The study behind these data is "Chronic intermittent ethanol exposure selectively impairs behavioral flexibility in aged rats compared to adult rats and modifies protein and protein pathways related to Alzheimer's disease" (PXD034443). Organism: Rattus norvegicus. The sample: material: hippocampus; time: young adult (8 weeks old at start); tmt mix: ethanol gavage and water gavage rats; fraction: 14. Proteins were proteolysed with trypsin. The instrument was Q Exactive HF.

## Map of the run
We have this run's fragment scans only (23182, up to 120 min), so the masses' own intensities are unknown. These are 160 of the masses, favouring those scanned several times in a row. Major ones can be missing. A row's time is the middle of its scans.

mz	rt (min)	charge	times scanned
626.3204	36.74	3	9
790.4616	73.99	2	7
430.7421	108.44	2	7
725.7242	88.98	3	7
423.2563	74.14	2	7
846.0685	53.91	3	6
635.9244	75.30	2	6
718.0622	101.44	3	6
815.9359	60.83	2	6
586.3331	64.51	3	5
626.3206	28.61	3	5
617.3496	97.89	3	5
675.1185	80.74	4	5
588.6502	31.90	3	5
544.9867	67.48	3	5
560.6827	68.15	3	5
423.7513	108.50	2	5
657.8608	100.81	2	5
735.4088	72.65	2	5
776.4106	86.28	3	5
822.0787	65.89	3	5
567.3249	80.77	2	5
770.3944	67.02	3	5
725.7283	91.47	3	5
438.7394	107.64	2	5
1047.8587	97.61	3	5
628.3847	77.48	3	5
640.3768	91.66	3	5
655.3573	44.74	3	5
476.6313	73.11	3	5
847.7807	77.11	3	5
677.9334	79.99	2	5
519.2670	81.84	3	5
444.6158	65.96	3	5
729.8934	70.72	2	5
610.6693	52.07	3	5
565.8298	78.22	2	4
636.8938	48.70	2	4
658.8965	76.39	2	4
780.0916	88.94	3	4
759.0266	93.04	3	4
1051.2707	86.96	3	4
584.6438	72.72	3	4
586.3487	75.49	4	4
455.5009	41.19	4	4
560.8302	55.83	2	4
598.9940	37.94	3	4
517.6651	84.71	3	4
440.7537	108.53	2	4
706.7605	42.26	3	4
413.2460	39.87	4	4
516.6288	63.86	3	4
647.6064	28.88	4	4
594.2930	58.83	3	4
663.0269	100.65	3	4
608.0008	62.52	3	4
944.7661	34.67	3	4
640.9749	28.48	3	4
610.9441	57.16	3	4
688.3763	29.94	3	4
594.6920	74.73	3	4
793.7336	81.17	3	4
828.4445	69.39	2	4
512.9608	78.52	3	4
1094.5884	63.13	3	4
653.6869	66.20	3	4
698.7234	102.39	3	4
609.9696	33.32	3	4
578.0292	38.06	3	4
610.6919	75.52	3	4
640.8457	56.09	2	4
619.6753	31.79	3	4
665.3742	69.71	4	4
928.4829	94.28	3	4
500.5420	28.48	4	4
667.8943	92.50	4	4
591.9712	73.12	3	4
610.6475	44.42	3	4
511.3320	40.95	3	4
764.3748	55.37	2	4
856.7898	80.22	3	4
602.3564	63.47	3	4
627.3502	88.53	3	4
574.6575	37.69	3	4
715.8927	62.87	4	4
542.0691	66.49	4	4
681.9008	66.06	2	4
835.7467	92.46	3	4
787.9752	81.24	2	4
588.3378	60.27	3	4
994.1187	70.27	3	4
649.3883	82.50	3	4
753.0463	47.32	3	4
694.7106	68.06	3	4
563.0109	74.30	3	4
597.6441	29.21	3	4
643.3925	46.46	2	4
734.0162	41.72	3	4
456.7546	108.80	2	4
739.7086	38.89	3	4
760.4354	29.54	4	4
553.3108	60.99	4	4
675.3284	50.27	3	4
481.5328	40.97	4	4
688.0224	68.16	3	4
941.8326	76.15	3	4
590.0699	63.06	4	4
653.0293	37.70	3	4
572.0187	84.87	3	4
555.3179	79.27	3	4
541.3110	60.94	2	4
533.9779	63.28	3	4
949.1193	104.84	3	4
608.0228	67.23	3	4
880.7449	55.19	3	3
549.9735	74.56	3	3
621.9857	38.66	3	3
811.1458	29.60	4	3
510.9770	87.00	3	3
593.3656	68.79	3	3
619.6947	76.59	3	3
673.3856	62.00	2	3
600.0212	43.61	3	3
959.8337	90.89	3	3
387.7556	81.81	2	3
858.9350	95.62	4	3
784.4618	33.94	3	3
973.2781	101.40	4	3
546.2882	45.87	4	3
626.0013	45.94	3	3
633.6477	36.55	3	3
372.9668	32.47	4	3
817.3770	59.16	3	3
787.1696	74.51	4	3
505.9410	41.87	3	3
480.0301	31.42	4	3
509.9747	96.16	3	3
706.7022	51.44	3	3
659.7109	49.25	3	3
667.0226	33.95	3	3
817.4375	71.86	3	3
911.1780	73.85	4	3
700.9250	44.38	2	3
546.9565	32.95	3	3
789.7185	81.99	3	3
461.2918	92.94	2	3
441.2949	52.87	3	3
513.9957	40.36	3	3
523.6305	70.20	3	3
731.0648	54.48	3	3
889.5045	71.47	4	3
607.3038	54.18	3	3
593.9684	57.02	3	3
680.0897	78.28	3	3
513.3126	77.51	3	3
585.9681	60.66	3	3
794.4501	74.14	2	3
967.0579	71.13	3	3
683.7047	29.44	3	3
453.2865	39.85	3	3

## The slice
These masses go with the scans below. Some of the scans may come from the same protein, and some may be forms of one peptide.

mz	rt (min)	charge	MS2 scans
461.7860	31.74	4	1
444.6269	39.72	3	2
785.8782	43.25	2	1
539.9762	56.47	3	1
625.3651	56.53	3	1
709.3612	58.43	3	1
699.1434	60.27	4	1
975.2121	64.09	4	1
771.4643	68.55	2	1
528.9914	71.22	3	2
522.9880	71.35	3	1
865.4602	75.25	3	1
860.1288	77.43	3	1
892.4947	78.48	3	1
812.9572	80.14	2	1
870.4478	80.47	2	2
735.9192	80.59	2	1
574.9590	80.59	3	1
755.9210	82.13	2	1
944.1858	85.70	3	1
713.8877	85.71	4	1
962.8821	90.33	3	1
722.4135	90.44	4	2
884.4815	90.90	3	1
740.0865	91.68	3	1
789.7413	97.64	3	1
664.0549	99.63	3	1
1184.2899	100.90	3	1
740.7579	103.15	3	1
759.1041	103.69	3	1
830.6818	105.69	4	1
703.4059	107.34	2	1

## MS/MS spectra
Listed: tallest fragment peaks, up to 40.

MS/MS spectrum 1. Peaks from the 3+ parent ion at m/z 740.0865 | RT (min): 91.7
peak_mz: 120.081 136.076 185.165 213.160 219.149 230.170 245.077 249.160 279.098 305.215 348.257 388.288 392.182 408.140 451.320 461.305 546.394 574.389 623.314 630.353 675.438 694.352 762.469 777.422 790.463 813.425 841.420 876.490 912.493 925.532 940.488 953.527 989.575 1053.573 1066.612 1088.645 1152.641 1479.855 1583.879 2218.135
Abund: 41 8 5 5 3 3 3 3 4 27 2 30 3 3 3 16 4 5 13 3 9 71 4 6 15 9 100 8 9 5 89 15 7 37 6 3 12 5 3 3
Suggested sequence: (tmtpro)-GM(ox)GGAFVLVLYDE(-h2o)IK(tmtpro)
Certainty: uncertain
Next best: (tmtpro)-GM(ox)GGAFVLVLYD(-h2o)EIK(tmtpro) (outside chance)
Positional isomers that this scan does not fully resolve.
Fragment annotation for the leading candidate: immonium F at 120.081, immonium Y at 136.076, int. VL-CO at 185.165, int. VL at 213.160, int. YD at 279.098, tag ion at 305.215, int. LYD at 392.182, y1 at 451.320, y2-H2O at 546.394, b4 at 623.314, b5-CH4SO at 630.353, y3 at 675.438, b5 at 694.352, b6-CH4SO at 777.422, y4 at 790.463, a6 at 813.425, b6 at 841.420, b7-CH4SO at 876.490, a7 at 912.493, b7 at 940.488, y5 at 953.527, b8-CH4SO at 989.575, b8 at 1053.573, y6 at 1066.612, b9-CH4SO at 1088.645, b9 at 1152.641

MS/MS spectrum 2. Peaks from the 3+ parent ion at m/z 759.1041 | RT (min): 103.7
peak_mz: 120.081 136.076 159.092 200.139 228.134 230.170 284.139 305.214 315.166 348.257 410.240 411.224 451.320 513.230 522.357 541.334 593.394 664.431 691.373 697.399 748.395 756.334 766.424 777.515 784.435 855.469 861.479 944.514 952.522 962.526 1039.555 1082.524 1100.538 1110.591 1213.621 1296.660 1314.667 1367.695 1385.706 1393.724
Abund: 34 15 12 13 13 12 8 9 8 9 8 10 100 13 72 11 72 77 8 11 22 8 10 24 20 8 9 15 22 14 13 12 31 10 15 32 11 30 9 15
Suggested sequence: QVSLLGWSDGGITALIAAAK(tmtpro)
Certainty: secure
Fragment annotation: immonium W at 159.092, a2 at 200.139, b2 at 228.134, tag ion at 305.214, b3 at 315.166, b4-H2O at 410.240, b4-NH3 at 411.224, y1 at 451.320, y2 at 522.357, b5 at 541.334, y3 at 593.394, y4 at 664.431, b7-H2O at 766.424, y5 at 777.515, b7 at 784.435, b11-H2O at 1082.524, b11 at 1100.538, b12 at 1213.621, b13-H2O at 1296.660, b13 at 1314.667, b14-H2O at 1367.695, b14 at 1385.706

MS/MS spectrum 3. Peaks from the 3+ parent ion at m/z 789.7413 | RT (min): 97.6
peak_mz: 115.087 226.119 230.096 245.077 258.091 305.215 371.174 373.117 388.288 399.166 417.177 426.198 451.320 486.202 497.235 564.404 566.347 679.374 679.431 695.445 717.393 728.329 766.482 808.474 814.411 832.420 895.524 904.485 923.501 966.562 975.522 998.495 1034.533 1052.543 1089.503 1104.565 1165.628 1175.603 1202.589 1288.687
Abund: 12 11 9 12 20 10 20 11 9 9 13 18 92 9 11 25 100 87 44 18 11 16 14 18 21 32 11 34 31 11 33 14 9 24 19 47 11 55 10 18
Suggested sequence: QFSALGLDPC(cam)LLEDELDK(tmtpro)
Certainty: secure
Fragment annotation: int. PC(cam)-CO at 230.096, int. ED at 245.077, int. PC(cam) at 258.091, tag ion at 305.215, int. PC(cam)L at 371.174, int. DPC(cam) at 373.117, b4-NH3 at 417.177, y1 at 451.320, int. LDPC(cam) at 486.202, y2 at 566.347, y3 at 679.431, b7 at 717.393, int. PC(cam)LLED at 728.329, y4 at 808.474, b8-H2O at 814.411, b8 at 832.420, y5 at 923.501, y6-H2O at 1034.533, y6 at 1052.543, b10 at 1089.503, y7 at 1165.628, b11 at 1202.589

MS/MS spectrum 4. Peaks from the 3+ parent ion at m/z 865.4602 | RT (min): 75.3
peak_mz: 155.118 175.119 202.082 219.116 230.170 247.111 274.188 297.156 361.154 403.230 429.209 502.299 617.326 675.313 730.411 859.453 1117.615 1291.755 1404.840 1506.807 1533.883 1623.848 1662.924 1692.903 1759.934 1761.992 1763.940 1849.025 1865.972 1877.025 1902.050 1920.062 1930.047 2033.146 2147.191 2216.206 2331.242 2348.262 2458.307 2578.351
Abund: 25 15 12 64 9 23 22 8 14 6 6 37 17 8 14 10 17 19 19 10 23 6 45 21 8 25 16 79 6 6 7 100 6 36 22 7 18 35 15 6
Suggested sequence: M(ox)VNSNLASVEELK(tmtpro)EIDVEVR
Certainty: secure
Fragment annotation: y1 at 175.119, int. NS at 202.082, a2 at 219.116, b2 at 247.111, y2 at 274.188, b3-CH4SO at 297.156, b3 at 361.154, y3 at 403.230, int. NSNL at 429.209, y4 at 502.299, y5 at 617.326, b6 at 675.313, y6 at 730.411, y7 at 859.453, y17++ at 1117.615, y8 at 1291.755, y9 at 1404.840, y10 at 1533.883, y11 at 1662.924, y12 at 1761.992, y13 at 1849.025, y14-H2O at 1902.050, y14 at 1920.062, y15 at 2033.146, y16 at 2147.191, y17-H2O at 2216.206, y18-NH3 at 2331.242, y18 at 2348.262

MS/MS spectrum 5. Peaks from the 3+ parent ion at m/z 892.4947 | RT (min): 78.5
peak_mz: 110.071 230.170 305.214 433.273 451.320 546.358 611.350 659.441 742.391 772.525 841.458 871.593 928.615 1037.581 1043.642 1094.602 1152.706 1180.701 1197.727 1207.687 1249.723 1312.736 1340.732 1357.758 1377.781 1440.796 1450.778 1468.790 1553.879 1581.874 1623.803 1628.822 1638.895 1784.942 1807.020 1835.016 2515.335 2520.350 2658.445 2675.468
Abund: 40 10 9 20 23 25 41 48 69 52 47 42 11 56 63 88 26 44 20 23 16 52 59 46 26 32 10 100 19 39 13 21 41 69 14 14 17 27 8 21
Suggested sequence: (tmtpro)-QLILVGDHC(cam)QLGPVVMC(cam)K(tmtpro)
Certainty: secure
Fragment annotation: immonium H at 110.071, tag ion at 305.214, b1 at 433.273, y1 at 451.320, b2 at 546.358, y2 at 611.350, b3 at 659.441, y3 at 742.391, b4 at 772.525, y4 at 841.458, b5 at 871.593, b6 at 928.615, y6 at 1037.581, b7 at 1043.642, y7 at 1094.602, a8 at 1152.706, b8 at 1180.701, y8 at 1207.687, a9 at 1312.736, b9 at 1340.732, a10 at 1440.796, b10-H2O at 1450.778, b10 at 1468.790, a11 at 1553.879, b11 at 1581.874, b12 at 1638.895, a14 at 1807.020, b14 at 1835.016, precursor at 2675.468

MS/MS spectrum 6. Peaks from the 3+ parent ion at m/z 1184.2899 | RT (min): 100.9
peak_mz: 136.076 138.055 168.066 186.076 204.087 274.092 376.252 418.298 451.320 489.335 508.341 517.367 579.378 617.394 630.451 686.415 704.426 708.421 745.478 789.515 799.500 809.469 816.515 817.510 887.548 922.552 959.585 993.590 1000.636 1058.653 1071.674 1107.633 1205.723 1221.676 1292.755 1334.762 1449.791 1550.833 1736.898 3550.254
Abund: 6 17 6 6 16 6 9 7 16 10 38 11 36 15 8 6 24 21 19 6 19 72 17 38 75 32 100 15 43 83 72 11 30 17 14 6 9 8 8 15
Suggested sequence: (tmtpro)-ALQSLAAVFSSSGYQGETDLNNAITEAGK(tmtpro)
Certainty: secure
Fragment annotation: immonium Y at 136.076, b1 at 376.252, y1 at 451.320, b2 at 489.335, y2 at 508.341, y3 at 579.378, b3 at 617.394, b4-H2O at 686.415, b4 at 704.426, y4 at 708.421, a5 at 789.515, b5-H2O at 799.500, y5 at 809.469, b5 at 817.510, y6 at 922.552, b7 at 959.585, y7 at 993.590, b8 at 1058.653, y8 at 1107.633, b9 at 1205.723, y9 at 1221.676, b10 at 1292.755, y10 at 1334.762, y11 at 1449.791, y12 at 1550.833, y14 at 1736.898

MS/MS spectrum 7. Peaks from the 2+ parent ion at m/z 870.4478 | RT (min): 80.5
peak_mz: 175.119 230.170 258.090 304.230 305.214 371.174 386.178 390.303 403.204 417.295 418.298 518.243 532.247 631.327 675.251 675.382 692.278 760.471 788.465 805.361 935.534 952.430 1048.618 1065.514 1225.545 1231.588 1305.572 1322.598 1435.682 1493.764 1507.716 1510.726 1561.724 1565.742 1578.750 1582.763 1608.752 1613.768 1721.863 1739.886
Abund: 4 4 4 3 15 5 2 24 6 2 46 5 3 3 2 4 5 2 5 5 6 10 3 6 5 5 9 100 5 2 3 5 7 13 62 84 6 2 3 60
Suggested sequence: (tmtpro)-LPC(cam)IFIC(cam)ENNR
Certainty: secure
Fragment annotation: y1 at 175.119, int. PC(cam) at 258.090, tag ion at 305.214, int. PC(cam)I at 371.174, y3-NH3 at 386.178, a1 at 390.303, y3 at 403.204, b1 at 418.298, int. PC(cam)IF at 518.243, y4 at 532.247, int. PC(cam)IFI at 631.327, y5-NH3 at 675.251, b3 at 675.382, y5 at 692.278, a4 at 760.471, b4 at 788.465, y6 at 805.361, b5 at 935.534, y7 at 952.430, b6 at 1048.618, y8 at 1065.514, y9 at 1225.545, y10-NH3 at 1305.572, y10 at 1322.598, precursor at 1739.886

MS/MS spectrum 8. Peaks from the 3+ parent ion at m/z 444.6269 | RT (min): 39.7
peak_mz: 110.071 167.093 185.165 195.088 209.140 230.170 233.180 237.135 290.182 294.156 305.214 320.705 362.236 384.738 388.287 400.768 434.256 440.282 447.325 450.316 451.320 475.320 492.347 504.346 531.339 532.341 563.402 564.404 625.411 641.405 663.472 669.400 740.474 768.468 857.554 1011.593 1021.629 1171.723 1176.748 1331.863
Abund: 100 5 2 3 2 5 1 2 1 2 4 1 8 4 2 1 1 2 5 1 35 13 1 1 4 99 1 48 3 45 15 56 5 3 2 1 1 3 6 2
Suggested sequence: (tmtpro)-GIGHVIK(tmtpro)
Certainty: secure
Fragment annotation: immonium H at 110.071, int. GH-CO at 167.093, int. GH at 195.088, int. HV-CO at 209.140, int. HV at 237.135, int. GHV at 294.156, tag ion at 305.214, b1 at 362.236, b5++ at 384.738, y4++ at 400.768, a2 at 447.325, y1 at 451.320, b2 at 475.320, a3 at 504.346, b3 at 532.341, y2 at 564.404, a4 at 641.405, y3 at 663.472, b4 at 669.400, a5 at 740.474, b5 at 768.468, y5 at 857.554, precursor at 1331.863

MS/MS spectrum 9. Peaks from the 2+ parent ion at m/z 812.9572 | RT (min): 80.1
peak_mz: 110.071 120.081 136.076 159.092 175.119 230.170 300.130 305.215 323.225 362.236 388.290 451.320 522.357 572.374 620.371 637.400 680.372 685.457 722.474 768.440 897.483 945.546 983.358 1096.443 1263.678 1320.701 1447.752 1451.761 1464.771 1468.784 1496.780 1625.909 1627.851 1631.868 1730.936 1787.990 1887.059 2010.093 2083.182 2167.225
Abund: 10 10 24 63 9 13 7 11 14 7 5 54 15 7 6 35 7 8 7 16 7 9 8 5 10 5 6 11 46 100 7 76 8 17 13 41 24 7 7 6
Suggested sequence: (tmtpro)-GPILMELQTYR
Certainty: probable
Fragment annotation: immonium Y at 136.076, y1 at 175.119, tag ion at 305.215, b1 at 362.236, b3 at 572.374, y5 at 680.372, b4 at 685.457, b6 at 945.546, y10 at 1263.678

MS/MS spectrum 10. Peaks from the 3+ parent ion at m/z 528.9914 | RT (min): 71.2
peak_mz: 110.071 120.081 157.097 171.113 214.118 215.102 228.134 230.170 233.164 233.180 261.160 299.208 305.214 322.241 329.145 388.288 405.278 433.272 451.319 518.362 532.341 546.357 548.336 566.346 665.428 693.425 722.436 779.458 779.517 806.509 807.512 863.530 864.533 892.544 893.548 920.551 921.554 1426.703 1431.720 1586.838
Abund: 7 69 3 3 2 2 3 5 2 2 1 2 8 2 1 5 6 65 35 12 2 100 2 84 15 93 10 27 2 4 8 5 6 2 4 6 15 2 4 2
Suggested sequence: (tmtpro)-QIFLGGVDK(tmtpro)
Certainty: secure
Fragment annotation: immonium F at 120.081, int. GV at 157.097, int. LG at 171.113, int. GGV at 214.118, int. VD at 215.102, int. LGG at 228.134, int. IF-CO at 233.164, int. IF at 261.160, tag ion at 305.214, int. GGVD at 329.145, a1 at 405.278, b1 at 433.272, y1 at 451.319, a2 at 518.362, b2 at 546.357, y2-H2O at 548.336, y2 at 566.346, b3 at 693.425, y4 at 722.436, y5 at 779.458, b4 at 806.509, b5 at 863.530, y6 at 892.544, b6 at 920.551

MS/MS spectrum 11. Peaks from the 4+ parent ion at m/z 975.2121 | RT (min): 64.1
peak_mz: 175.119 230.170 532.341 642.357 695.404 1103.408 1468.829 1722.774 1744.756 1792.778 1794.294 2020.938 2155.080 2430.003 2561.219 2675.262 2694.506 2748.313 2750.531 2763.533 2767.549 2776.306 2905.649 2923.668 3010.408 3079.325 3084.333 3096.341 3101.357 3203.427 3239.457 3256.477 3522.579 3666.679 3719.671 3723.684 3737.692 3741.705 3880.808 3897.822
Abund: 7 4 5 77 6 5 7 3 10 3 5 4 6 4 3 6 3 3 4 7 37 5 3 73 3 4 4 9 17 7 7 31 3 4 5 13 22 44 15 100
Suggested sequence: (tmtpro)-AGVYPDK(tmtpro)SFTENDEN(deam)GQAENFSMDPQLER
Certainty: uncertain
Next best: (tmtpro)-AGVYPDK(tmtpro)SFTEN(deam)DENGQAENFSMDPQLER (outside chance); (tmtpro)-AGVYPDK(tmtpro)SFTENDENGQAEN(deam)FSMDPQLER (outside chance)
Fragment annotation for the leading candidate: y1 at 175.119, b3 at 532.341, y5 at 642.357, b4 at 695.404, a20 at 2748.313, b20 at 2776.306, b22 at 3010.408, y25 at 3203.427, b24-NH3 at 3239.457, b24 at 3256.477, y28 at 3522.579, b28 at 3723.684, precursor at 3897.822

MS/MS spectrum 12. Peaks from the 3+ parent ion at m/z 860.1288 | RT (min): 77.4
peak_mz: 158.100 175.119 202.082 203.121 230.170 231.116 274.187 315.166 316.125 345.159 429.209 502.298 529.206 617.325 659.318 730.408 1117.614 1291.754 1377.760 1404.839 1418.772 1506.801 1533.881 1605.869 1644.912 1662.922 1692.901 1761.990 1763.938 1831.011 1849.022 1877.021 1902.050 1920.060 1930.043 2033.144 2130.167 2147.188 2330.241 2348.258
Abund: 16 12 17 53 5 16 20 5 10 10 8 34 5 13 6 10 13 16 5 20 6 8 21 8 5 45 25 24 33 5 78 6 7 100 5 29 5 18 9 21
Relative to scan 4, this peptide measures about 15.99 Da lighter. Recurring here: that scan's y11, y12, y13, y14, y15, y16, y17++ and y18. Shifted by that mass: scan 4's b2 to 231.116, b3 to 345.159, b6 to 659.318.
Suggested sequence: MVNSNLASVEELK(tmtpro)EIDVEVR
Certainty: secure
Fragment annotation: y1 at 175.119, int. NS at 202.082, a2 at 203.121, b2 at 231.116, y2 at 274.187, int. SNL at 315.166, int. NSN at 316.125, b3 at 345.159, int. NSNL at 429.209, y4 at 502.298, b5-NH3 at 529.206, y5 at 617.325, b6 at 659.318, y6 at 730.408, y17++ at 1117.614, y8 at 1291.754, y9 at 1404.839, y10 at 1533.881, y11-H2O at 1644.912, y11 at 1662.922, y12 at 1761.990, y13-H2O at 1831.011, y13 at 1849.022, y14-H2O at 1902.050, y14 at 1920.060, y15 at 2033.144, y16-NH3 at 2130.167, y16 at 2147.188, y18-H2O at 2330.241, y18 at 2348.258

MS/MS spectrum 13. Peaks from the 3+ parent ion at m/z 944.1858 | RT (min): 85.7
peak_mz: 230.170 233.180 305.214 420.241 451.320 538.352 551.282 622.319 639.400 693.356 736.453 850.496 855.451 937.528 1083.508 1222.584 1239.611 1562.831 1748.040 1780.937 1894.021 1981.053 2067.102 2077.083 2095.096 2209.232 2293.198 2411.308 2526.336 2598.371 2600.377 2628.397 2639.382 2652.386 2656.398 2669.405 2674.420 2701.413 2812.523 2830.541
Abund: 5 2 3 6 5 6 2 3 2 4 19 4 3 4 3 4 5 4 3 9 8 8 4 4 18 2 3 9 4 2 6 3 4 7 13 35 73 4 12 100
Suggested sequence: (tmtpro)-DMAAFNERPIIFALSNPTSK(tmtpro)
Certainty: secure
Fragment annotation: tag ion at 305.214, b1 at 420.241, y1 at 451.320, y2 at 538.352, b2 at 551.282, b3 at 622.319, y3 at 639.400, b4 at 693.356, y4 at 736.453, y5 at 850.496, b12++ at 855.451, y6 at 937.528, b7 at 1083.508, b8-NH3 at 1222.584, b8 at 1239.611, b11 at 1562.831, y13 at 1748.040, b13 at 1780.937, b14 at 1894.021, b15 at 1981.053, a16 at 2067.102, b16-H2O at 2077.083, b16 at 2095.096, y17 at 2209.232, b18 at 2293.198, y19 at 2411.308, precursor at 2830.541

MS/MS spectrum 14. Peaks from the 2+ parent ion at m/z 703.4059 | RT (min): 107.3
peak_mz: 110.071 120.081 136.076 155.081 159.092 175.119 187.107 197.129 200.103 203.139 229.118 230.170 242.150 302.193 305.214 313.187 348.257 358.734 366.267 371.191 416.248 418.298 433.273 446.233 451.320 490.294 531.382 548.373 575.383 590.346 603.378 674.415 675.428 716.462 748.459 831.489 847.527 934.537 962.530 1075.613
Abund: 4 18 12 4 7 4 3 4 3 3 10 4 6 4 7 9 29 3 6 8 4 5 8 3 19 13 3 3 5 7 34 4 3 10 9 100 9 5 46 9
Suggested sequence: (tmtpro)-QGLLDMLQAL
Certainty: secure
Fragment annotation: int. QA at 200.103, y2 at 203.139, int. LD at 229.118, int. LQ at 242.150, tag ion at 305.214, y3-H2O at 313.187, b1 at 433.273, b2 at 490.294, a3 at 575.383, b3 at 603.378, b4 at 716.462, b5 at 831.489, a6 at 934.537, b6 at 962.530, b7 at 1075.613

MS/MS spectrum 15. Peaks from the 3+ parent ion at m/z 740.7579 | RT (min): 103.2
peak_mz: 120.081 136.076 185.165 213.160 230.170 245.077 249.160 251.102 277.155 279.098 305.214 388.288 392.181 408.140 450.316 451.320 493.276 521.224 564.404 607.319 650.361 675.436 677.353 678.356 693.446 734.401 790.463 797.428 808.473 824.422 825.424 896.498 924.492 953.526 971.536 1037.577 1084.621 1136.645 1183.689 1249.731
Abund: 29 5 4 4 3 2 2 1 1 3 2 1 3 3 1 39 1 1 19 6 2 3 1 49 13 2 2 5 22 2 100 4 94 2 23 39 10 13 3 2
Suggested sequence: (tmtpro)-GMGGAFVLVLYDEIK(tmtpro)
Certainty: secure
Fragment annotation: immonium F at 120.081, immonium Y at 136.076, int. VL-CO at 185.165, int. VL at 213.160, int. DE at 245.077, int. LY-CO at 249.160, int. YD-CO at 251.102, int. LY at 277.155, int. YD at 279.098, tag ion at 305.214, int. LYD at 392.181, int. YDE at 408.140, y1 at 451.320, b2 at 493.276, int. LYDE at 521.224, y2 at 564.404, b4 at 607.319, a5 at 650.361, y3-H2O at 675.436, b5 at 678.356, y3 at 693.446, y4-H2O at 790.463, a6 at 797.428, y4 at 808.473, b6 at 825.424, a7 at 896.498, b7 at 924.492, y5-H2O at 953.526, y5 at 971.536, b8 at 1037.577, y6 at 1084.621, b9 at 1136.645, y7 at 1183.689, b10 at 1249.731

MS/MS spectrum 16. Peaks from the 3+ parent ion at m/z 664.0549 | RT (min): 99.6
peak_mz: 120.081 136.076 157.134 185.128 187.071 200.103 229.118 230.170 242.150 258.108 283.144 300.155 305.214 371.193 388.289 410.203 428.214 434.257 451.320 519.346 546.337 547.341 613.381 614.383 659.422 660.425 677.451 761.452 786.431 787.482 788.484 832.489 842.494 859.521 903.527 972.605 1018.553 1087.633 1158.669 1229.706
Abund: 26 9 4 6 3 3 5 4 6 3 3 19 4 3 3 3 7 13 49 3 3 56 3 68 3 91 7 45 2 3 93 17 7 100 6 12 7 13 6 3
Suggested sequence: (tmtpro)-EILQALDAAFYK(tmtpro)
Certainty: secure
Fragment annotation: immonium F at 120.081, immonium Y at 136.076, int. AL-CO at 157.134, int. AL at 185.128, int. DA at 187.071, int. QA at 200.103, int. LD at 229.118, int. LQ at 242.150, int. DAA at 258.108, int. ALD at 300.155, tag ion at 305.214, int. ALDA at 371.193, int. QALD at 428.214, b1 at 434.257, y1 at 451.320, a2 at 519.346, b2 at 547.341, y2 at 614.383, b3 at 660.425, y3 at 761.452, b4 at 788.484, y4 at 832.489, b5-NH3 at 842.494, b5 at 859.521, y5 at 903.527, b6 at 972.605, y6 at 1018.553, b7 at 1087.633, b8 at 1158.669, b9 at 1229.706

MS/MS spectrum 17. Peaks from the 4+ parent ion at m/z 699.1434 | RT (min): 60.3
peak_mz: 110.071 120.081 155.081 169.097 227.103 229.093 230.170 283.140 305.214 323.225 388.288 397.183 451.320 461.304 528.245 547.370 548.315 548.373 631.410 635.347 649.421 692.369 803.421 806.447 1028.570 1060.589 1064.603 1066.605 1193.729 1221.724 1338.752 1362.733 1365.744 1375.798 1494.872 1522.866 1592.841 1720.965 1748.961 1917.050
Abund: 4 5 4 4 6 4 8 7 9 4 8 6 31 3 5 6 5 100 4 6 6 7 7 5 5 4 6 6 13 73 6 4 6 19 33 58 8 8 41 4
Suggested sequence: (tmtpro)-GWSGPK(tmtpro)PGFPEPANNTPK(tmtpro)
Certainty: secure
Fragment annotation: immonium F at 120.081, int. GP at 155.081, int. PA at 169.097, int. PE at 227.103, int. NN at 229.093, int. PAN at 283.140, tag ion at 305.214, int. PANN at 397.183, y1 at 451.320, int. PGFPE at 528.245, b2 at 548.315, y2 at 548.373, y3-H2O at 631.410, b3 at 635.347, y3 at 649.421, b4 at 692.369, y7-NH3 at 1028.570, a6 at 1193.729, b6 at 1221.724, b8 at 1375.798, a9 at 1494.872, b9 at 1522.866, a11 at 1720.965, b11 at 1748.961, b13 at 1917.050

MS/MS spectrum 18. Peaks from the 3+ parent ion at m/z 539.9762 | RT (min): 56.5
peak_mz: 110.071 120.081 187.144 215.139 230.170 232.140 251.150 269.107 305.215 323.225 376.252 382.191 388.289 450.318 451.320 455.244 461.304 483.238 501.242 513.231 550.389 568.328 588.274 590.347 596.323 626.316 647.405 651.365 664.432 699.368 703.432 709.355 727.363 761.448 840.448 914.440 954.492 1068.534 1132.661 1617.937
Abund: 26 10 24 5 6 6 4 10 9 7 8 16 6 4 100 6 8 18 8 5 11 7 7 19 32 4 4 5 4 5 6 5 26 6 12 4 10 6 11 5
Suggested sequence: TIMHLMINNVK(tmtpro)
Certainty: secure
Fragment annotation: immonium H at 110.071, a2 at 187.144, b2 at 215.139, int. HL at 251.150, int. MH at 269.107, tag ion at 305.215, int. IMH at 382.191, y1 at 451.320, a4 at 455.244, b4 at 483.238, int. MHLM at 513.231, y2 at 550.389, a5 at 568.328, b5 at 596.323, y3-NH3 at 647.405, y3 at 664.432, a6 at 699.368, b6-H2O at 709.355, b6 at 727.363, y4-NH3 at 761.448, b7 at 840.448, b8 at 954.492, b9 at 1068.534

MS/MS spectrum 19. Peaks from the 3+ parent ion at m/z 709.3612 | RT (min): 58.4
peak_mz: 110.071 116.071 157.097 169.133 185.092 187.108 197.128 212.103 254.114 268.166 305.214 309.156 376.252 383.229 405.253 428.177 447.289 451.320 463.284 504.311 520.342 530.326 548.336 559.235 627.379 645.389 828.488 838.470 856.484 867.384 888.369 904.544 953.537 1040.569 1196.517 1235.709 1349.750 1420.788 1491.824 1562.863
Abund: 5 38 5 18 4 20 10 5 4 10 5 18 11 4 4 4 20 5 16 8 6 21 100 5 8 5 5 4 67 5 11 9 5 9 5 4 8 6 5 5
Suggested sequence: (tmtpro)-AATPPNPSSTADSAGNPVAP
Certainty: secure
Fragment annotation: y1 at 116.071, int. PS-CO at 157.097, int. PV-CO at 169.133, int. PS at 185.092, y2 at 187.108, int. PV at 197.128, int. PN at 212.103, y3-H2O at 268.166, tag ion at 305.214, int. PPN at 309.156, b1 at 376.252, y4 at 383.229, b2 at 447.289, a3 at 520.342, b3-H2O at 530.326, b3 at 548.336, int. PSSTAD at 559.235, b4-H2O at 627.379, b4 at 645.389, a6 at 828.488, b6-H2O at 838.470, b6 at 856.484, b7 at 953.537, b8 at 1040.569

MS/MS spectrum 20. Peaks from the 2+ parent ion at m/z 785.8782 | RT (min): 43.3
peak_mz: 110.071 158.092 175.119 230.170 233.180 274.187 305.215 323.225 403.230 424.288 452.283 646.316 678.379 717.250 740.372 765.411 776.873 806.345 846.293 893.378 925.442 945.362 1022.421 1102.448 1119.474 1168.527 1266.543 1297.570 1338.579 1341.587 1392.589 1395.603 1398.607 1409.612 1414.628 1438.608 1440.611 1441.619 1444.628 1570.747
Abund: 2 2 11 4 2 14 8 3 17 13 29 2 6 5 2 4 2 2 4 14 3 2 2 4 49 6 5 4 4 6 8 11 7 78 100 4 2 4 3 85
Suggested sequence: (tmtpro)-FPESC(cam)QDEVR
Certainty: secure
Fragment annotation: y1-NH3 at 158.092, y1 at 175.119, y2 at 274.187, tag ion at 305.215, y3 at 403.230, a1 at 424.288, b1 at 452.283, y5 at 646.316, b3 at 678.379, int. PESC(cam)QD at 717.250, b4 at 765.411, precursor-H2O++ at 776.873, y6 at 806.345, y7 at 893.378, b5 at 925.442, y8 at 1022.421, y9-NH3 at 1102.448, y9 at 1119.474, b7 at 1168.527, b8 at 1297.570, precursor at 1570.747

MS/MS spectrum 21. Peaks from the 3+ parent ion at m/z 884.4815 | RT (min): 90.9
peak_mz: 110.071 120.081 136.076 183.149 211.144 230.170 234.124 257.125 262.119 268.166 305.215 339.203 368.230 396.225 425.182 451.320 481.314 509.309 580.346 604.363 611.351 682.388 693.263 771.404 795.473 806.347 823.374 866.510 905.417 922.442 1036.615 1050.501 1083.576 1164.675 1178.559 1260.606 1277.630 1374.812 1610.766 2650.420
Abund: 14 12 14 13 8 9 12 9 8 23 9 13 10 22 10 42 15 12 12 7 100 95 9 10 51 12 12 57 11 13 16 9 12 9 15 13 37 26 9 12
Suggested sequence: NFYGGNGIVGAQVPLGAGIALAC(cam)K(tmtpro)
Certainty: secure
Fragment annotation: immonium F at 120.081, immonium Y at 136.076, int. PL-CO at 183.149, int. PL at 211.144, a2 at 234.124, int. GAQ at 257.125, b2 at 262.119, int. PLG at 268.166, tag ion at 305.215, int. PLGA at 339.203, int. AQVP at 396.225, b3 at 425.182, y1 at 451.320, int. PLGAGI at 509.309, y2 at 611.351, y3 at 682.388, b7-NH3 at 693.263, y4 at 795.473, b8-NH3 at 806.347, b8 at 823.374, y5 at 866.510, b9-NH3 at 905.417, b9 at 922.442, y7 at 1036.615, b11 at 1050.501, y9 at 1164.675, b12 at 1178.559, b13-NH3 at 1260.606, b13 at 1277.630, y11 at 1374.812

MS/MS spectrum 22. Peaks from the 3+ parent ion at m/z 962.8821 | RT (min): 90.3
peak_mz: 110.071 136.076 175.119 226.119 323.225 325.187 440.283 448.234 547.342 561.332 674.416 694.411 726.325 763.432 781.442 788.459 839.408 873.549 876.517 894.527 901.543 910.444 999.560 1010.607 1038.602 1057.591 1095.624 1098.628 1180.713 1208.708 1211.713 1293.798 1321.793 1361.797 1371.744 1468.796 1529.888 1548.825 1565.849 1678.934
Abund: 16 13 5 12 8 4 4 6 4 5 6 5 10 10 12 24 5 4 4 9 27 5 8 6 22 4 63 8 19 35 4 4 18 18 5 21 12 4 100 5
Suggested sequence: (tmtpro)-QQLNIHGLLPPC(cam)IVNQEIQVLR
Certainty: secure
Fragment annotation: immonium H at 110.071, y1 at 175.119, b2 at 561.332, b3 at 674.416, b4 at 788.459, a5 at 873.549, b5 at 901.543, y8 at 999.560, a6 at 1010.607, b6 at 1038.602, b7 at 1095.624, y9 at 1098.628, a8 at 1180.713, b8 at 1208.708, y10 at 1211.713, a9 at 1293.798, b9 at 1321.793, y11 at 1371.744, y12 at 1468.796, y13-NH3 at 1548.825, y13 at 1565.849, y14 at 1678.934

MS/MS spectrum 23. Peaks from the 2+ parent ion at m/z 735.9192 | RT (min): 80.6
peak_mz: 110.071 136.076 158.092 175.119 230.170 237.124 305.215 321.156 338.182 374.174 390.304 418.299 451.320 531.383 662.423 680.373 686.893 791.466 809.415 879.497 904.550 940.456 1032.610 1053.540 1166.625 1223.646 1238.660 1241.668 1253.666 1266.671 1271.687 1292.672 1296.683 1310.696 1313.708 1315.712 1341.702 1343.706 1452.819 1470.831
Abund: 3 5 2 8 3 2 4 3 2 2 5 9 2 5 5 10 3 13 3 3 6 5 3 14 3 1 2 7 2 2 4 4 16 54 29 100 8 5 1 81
Compared with scan 9, the neutral mass is about 154.08 Da lighter. The peaks in common include that scan's y1 and y5. Shifted by that mass: scan 9's b3 to 418.299 (b1 here), b4 to 531.383 (b2 here), b6 to 791.466 (b4 here).
Suggested sequence: (tmtpro)-ILMELQTYR
Certainty: secure
Fragment annotation: immonium Y at 136.076, y1-NH3 at 158.092, y1 at 175.119, tag ion at 305.215, y2-NH3 at 321.156, y2 at 338.182, int. LME at 374.174, a1 at 390.304, b1 at 418.299, b2 at 531.383, b3 at 662.423, y5 at 680.373, b4 at 791.466, y6 at 809.415, b5 at 904.550, y7 at 940.456, b6 at 1032.610, y8 at 1053.540, precursor at 1470.831

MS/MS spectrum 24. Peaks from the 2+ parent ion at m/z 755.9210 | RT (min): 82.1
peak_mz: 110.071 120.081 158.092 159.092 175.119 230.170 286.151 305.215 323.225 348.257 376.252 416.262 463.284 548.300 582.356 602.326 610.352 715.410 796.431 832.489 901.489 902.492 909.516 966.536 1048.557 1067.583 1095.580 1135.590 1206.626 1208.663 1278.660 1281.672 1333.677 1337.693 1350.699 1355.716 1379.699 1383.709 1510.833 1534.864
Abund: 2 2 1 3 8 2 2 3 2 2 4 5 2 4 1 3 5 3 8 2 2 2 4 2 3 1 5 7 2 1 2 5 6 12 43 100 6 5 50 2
Suggested sequence: (tmtpro)-ASFWLGELQR
Certainty: secure
Fragment annotation: immonium F at 120.081, y1-NH3 at 158.092, immonium W at 159.092, y1 at 175.119, y2-NH3 at 286.151, tag ion at 305.215, a1 at 348.257, b1 at 376.252, y3 at 416.262, b2 at 463.284, a3 at 582.356, y5 at 602.326, b3 at 610.352, y6 at 715.410, b4 at 796.431, y7 at 901.489, b5 at 909.516, b6 at 966.536, y8 at 1048.557, a7 at 1067.583, b7 at 1095.580, y9 at 1135.590, b8 at 1208.663, precursor at 1510.833

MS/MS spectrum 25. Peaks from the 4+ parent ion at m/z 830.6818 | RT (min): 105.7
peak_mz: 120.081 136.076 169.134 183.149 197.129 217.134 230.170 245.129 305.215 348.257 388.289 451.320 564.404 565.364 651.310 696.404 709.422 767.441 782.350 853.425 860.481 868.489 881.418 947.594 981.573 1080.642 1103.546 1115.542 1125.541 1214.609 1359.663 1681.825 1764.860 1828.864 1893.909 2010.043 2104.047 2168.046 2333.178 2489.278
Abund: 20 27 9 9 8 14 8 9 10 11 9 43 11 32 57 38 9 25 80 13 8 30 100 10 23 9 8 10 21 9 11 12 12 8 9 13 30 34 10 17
Suggested sequence: (tmtpro)-AC(cam)DMVPFPVTTDMTLQQVLTAMNK(tmtpro)
Certainty: probable
Fragment annotation: immonium F at 120.081, int. VP-CO at 169.134, int. VP at 197.129, int. PF-CO at 217.134, int. PF at 245.129, tag ion at 305.215, a1 at 348.257, y1 at 451.320, y2 at 565.364, b3 at 651.310, y3 at 696.404, y4 at 767.441, b4 at 782.350, a5 at 853.425, y5 at 868.489, b5 at 881.418, y6 at 981.573, y7 at 1080.642, b7 at 1125.541

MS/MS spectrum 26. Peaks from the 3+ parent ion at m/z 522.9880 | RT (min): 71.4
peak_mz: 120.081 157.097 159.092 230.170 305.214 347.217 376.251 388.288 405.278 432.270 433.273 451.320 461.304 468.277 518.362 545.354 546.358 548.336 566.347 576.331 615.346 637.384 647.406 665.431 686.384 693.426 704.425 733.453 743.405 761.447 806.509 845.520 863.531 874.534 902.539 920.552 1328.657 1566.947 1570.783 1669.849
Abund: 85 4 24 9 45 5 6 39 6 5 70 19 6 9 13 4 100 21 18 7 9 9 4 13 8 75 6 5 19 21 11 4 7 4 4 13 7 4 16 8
Compared with scan 10, this peptide measures about 18.01 Da lighter. The peaks in common include that scan's b1, b2, b3, b4, b5, b6 and y1. Moved by the same mass: scan 10's y2 to 548.336, y4 to 704.425, y5 to 761.447, y6 to 874.534.
Suggested sequence: (tmtpro)-QIFLGGVD(-h2o)K(tmtpro)
Certainty: favoured
Fragment annotation: immonium F at 120.081, int. GV at 157.097, tag ion at 305.214, a1 at 405.278, b1 at 433.273, y1 at 451.320, a2 at 518.362, b2 at 546.358, y2 at 548.336, y3 at 647.406, a3 at 665.431, b3 at 693.426, y4 at 704.425, y5 at 761.447, b4 at 806.509, b5-H2O at 845.520, b5 at 863.531, y6 at 874.534, b6-H2O at 902.539, b6 at 920.552, precursor at 1566.947

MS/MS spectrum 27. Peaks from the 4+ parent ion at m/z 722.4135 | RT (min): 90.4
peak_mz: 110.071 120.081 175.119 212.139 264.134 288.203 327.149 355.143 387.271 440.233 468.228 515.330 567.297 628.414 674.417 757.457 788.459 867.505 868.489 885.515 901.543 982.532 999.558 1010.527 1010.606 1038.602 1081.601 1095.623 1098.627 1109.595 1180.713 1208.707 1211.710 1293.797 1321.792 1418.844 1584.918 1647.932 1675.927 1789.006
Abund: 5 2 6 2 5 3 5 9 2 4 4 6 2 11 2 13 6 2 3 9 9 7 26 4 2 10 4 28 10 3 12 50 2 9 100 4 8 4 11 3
The same neutral mass as scan 22, at another charge and at about the same time. The peaks in common include scan 22's b6, b7, b8, b9, y1, y8, y9 and y10.
Suggested sequence: (tmtpro)-QQLNIHGLLPPC(cam)IVNQEIQVLR
Certainty: secure
Fragment annotation: immonium H at 110.071, y1 at 175.119, y2 at 288.203, int. PPC(cam) at 355.143, y3 at 387.271, int. LPPC(cam) at 468.228, y4 at 515.330, int. PPC(cam)IV at 567.297, y5 at 628.414, b3 at 674.417, y6 at 757.457, b4 at 788.459, y7-H2O at 867.505, y7-NH3 at 868.489, y7 at 885.515, b5 at 901.543, y8-NH3 at 982.532, y8 at 999.558, a6 at 1010.606, b6 at 1038.602, y9-NH3 at 1081.601, b7 at 1095.623, y9 at 1098.627, a8 at 1180.713, b8 at 1208.707, y10 at 1211.710, a9 at 1293.797, b9 at 1321.792, b10 at 1418.844, a12 at 1647.932, b12 at 1675.927, b13 at 1789.006

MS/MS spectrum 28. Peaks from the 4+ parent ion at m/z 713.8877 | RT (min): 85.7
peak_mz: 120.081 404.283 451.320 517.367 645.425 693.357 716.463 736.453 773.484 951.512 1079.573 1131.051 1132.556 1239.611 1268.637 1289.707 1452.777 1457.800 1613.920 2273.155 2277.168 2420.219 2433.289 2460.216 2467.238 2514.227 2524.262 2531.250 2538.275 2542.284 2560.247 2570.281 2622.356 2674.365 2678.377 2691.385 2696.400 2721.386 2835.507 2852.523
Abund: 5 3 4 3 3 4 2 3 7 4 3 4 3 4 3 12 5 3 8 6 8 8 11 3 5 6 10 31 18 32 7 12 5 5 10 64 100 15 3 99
Suggested sequence: unassigned

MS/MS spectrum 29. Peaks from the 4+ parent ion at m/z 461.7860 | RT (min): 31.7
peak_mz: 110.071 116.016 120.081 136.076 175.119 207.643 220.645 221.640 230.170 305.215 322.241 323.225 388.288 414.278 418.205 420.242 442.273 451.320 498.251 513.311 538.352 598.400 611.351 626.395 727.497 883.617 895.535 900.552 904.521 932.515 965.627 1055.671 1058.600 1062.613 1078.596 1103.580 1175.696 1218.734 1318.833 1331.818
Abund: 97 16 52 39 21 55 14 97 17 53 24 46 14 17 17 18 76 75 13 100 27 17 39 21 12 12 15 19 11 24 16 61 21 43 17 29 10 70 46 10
Suggested sequence: (tmtpro)-HALYGDK(tmtpro)K(tmtpro)
Certainty: secure
Fragment annotation: immonium H at 110.071, immonium Y at 136.076, b1++ at 221.640, tag ion at 305.215, a1 at 414.278, b1 at 442.273, y1 at 451.320, b2 at 513.311, a3 at 598.400, b3 at 626.395, y2 at 883.617, y4 at 1055.671, y5 at 1218.734, y6 at 1331.818

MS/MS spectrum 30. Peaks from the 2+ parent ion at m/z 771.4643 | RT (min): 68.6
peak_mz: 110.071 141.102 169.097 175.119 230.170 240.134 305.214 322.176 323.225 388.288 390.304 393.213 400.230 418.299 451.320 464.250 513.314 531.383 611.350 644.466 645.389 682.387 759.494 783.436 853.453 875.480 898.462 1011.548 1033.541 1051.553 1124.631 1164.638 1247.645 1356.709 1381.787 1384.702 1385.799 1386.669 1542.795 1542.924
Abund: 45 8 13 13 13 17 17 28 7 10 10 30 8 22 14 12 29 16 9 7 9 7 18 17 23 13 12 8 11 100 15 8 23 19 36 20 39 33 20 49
Suggested sequence: (tmtpro)-ILLDTAC(cam)K(tmtpro)
Certainty: secure
Fragment annotation: tag ion at 305.214, a1 at 390.304, b1 at 418.299, y1 at 451.320, b2 at 531.383, y2 at 611.350, b3 at 644.466, y3 at 682.387, b4 at 759.494, y4 at 783.436, y5 at 898.462, y6 at 1011.548, y7 at 1124.631

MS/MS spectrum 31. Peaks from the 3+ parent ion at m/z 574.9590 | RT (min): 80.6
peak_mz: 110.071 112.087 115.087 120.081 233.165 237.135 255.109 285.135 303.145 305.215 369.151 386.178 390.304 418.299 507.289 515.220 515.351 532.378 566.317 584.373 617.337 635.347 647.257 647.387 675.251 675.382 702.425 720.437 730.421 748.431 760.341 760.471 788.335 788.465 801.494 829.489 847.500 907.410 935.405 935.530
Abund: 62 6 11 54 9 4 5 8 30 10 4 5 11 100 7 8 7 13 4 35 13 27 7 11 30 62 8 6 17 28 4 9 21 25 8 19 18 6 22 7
Compared with scan 7, this peptide measures about 17.03 Da lighter. The peaks in common include that scan's b1, b3, b4 and b5. Moved by the same mass: scan 7's y3 to 386.178, y4 to 515.220, y5 to 675.251, y6 to 788.335, y7 to 935.405.
Suggested sequence: (tmtpro)-LPC(cam)IFIC(cam)ENN(-nh3)R
Certainty: favoured
Next best: (tmtpro)-LPC(cam)IFIC(cam)EN(-nh3)NR (outside chance)
Positional isomers that this scan does not fully resolve.
Fragment annotation for the leading candidate: immonium R-NH3 at 112.087, immonium F at 120.081, y2-NH3 at 255.109, tag ion at 305.215, y3-NH3 at 369.151, y3 at 386.178, a1 at 390.304, b1 at 418.299, y4 at 515.220, b2 at 515.351, a3 at 647.387, y5 at 675.251, b3 at 675.382, a4 at 760.471, y6 at 788.335, b4 at 788.465, y7 at 935.405, b5 at 935.530

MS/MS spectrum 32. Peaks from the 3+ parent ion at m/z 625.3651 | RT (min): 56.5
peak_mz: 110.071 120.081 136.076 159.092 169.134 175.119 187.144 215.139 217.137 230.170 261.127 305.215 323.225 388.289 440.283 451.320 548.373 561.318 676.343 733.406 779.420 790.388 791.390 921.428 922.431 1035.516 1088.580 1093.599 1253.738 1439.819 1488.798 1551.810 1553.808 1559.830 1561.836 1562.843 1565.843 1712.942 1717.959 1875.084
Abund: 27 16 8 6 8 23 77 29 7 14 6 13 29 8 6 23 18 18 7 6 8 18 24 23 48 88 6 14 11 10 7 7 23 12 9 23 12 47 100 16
Suggested sequence: (tmtpro)-TK(tmtpro)QESAWIFR
Certainty: probable
Fragment annotation: immonium F at 120.081, immonium W at 159.092, y1 at 175.119, tag ion at 305.215, y6 at 779.420, b6 at 1253.738, b7 at 1439.819

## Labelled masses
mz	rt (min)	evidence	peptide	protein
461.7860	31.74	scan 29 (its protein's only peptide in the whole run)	(tmtpro)-HALYGDK(tmtpro)K(tmtpro)	Regulation of nuclear pre-mRNA domain-containing protein 1A (A6J2K6) (rests on one peptide)
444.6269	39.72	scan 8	(tmtpro)-GIGHVIK(tmtpro)	Upf1
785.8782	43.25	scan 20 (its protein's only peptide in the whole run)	(tmtpro)-FPESC(cam)QDEVR	Cluh (rests on one peptide)
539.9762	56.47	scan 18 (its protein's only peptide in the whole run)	TIMHLMINNVK(tmtpro)	Dnm3 (rests on one peptide)
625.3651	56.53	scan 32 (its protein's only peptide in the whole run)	(tmtpro)-TK(tmtpro)QESAWIFR	Slc9a7 (rests on one peptide)
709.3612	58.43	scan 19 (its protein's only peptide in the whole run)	(tmtpro)-AATPPNPSSTADSAGNPVAP	Bag3 (rests on one peptide)
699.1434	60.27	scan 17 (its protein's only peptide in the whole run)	(tmtpro)-GWSGPK(tmtpro)PGFPEPANNTPK(tmtpro)	Stau2 (rests on one peptide)
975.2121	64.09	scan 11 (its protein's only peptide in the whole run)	(tmtpro)-AGVYPDK(tmtpro)SFTENDEN(deam)GQAENFSMDPQLER (uncertain)	Dnm3, if the peptide is right (rests on one peptide)
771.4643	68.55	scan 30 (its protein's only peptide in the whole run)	(tmtpro)-ILLDTAC(cam)K(tmtpro)	Wdr81 (rests on one peptide)
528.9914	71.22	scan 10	(tmtpro)-QIFLGGVDK(tmtpro)	Slc25a5
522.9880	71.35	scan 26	(tmtpro)-QIFLGGVD(-h2o)K(tmtpro) (uncertain)	Slc25a5, if the peptide is right
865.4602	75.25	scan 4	M(ox)VNSNLASVEELK(tmtpro)EIDVEVR	Pdha1
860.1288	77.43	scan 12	MVNSNLASVEELK(tmtpro)EIDVEVR	Pdha1
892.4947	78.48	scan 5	(tmtpro)-QLILVGDHC(cam)QLGPVVMC(cam)K(tmtpro)	Upf1
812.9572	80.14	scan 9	(tmtpro)-GPILMELQTYR	Pdha1
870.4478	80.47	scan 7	(tmtpro)-LPC(cam)IFIC(cam)ENNR	Pdha1
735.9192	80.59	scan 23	(tmtpro)-ILMELQTYR	Pdha1
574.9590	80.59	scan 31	(tmtpro)-LPC(cam)IFIC(cam)ENN(-nh3)R (uncertain)	Pdha1, if the peptide is right
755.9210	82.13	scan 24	(tmtpro)-ASFWLGELQR	Tnpo3
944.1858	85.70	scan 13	(tmtpro)-DMAAFNERPIIFALSNPTSK(tmtpro)	Me1
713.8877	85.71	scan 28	unknown	-
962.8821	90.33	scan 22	(tmtpro)-QQLNIHGLLPPC(cam)IVNQEIQVLR	a variant or close relative of Me1
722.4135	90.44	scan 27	(tmtpro)-QQLNIHGLLPPC(cam)IVNQEIQVLR	a variant or close relative of Me1
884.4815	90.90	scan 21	NFYGGNGIVGAQVPLGAGIALAC(cam)K(tmtpro)	Pdha1
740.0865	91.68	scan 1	(tmtpro)-GM(ox)GGAFVLVLYDE(-h2o)IK(tmtpro) (only a guess)	Slc25a5 (or a close relative), if the peptide is right
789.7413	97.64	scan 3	QFSALGLDPC(cam)LLEDELDK(tmtpro)	Slc6a17
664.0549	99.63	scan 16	(tmtpro)-EILQALDAAFYK(tmtpro)	Ro60
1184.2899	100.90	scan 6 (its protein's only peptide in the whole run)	(tmtpro)-ALQSLAAVFSSSGYQGETDLNNAITEAGK(tmtpro)	Snx9 (rests on one peptide)
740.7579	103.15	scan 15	(tmtpro)-GMGGAFVLVLYDEIK(tmtpro)	Slc25a5 (or a close relative)
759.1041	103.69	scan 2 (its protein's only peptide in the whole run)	QVSLLGWSDGGITALIAAAK(tmtpro)	Bphl (rests on one peptide)
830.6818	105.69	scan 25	(tmtpro)-AC(cam)DMVPFPVTTDMTLQQVLTAMNK(tmtpro)	Ro60
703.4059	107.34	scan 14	(tmtpro)-QGLLDMLQAL	Tnpo3

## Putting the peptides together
- Scans 4, 7, 9, 12, 21 and 23: 5 peptides of Pyruvate dehydrogenase E1 component subunit alpha, somatic form, mitochondrial (Pdha1, P26284). These scans cover residues 159-182, 216-226, 278-288 and 324-343 of its 390 residues. Scan 31 may belong here too.
- Scans 5 and 8: 2 peptides of Regulator of nonsense transcripts 1 (Upf1, A0A0U1RS25). These scans cover residues 382-388 and 662-679 of its 1124 residues.
- Scans 10 and 15: 2 peptides of ADP/ATP translocase 2 (Slc25a5, Q09073). These scans cover residues 97-105 and 281-295 of its 298 residues. 1 of the peptides could also come from a close relative. Scans 1 and 26 may belong here too.
- Scans 13, 22 and 27: 2 peptides of NADP-dependent malic enzyme (Me1, P13697) or of its close relatives.
- Scans 14 and 24: 2 peptides of Transportin 3 (Tnpo3, D4AAM0). These scans cover residues 30-39 and 719-728 of its 923 residues.
- Scans 16 and 25: 2 peptides of Ro60, Y RNA binding protein (Ro60, A0ABK0LK12). These scans cover residues 369-380 and 437-460 of its 559 residues.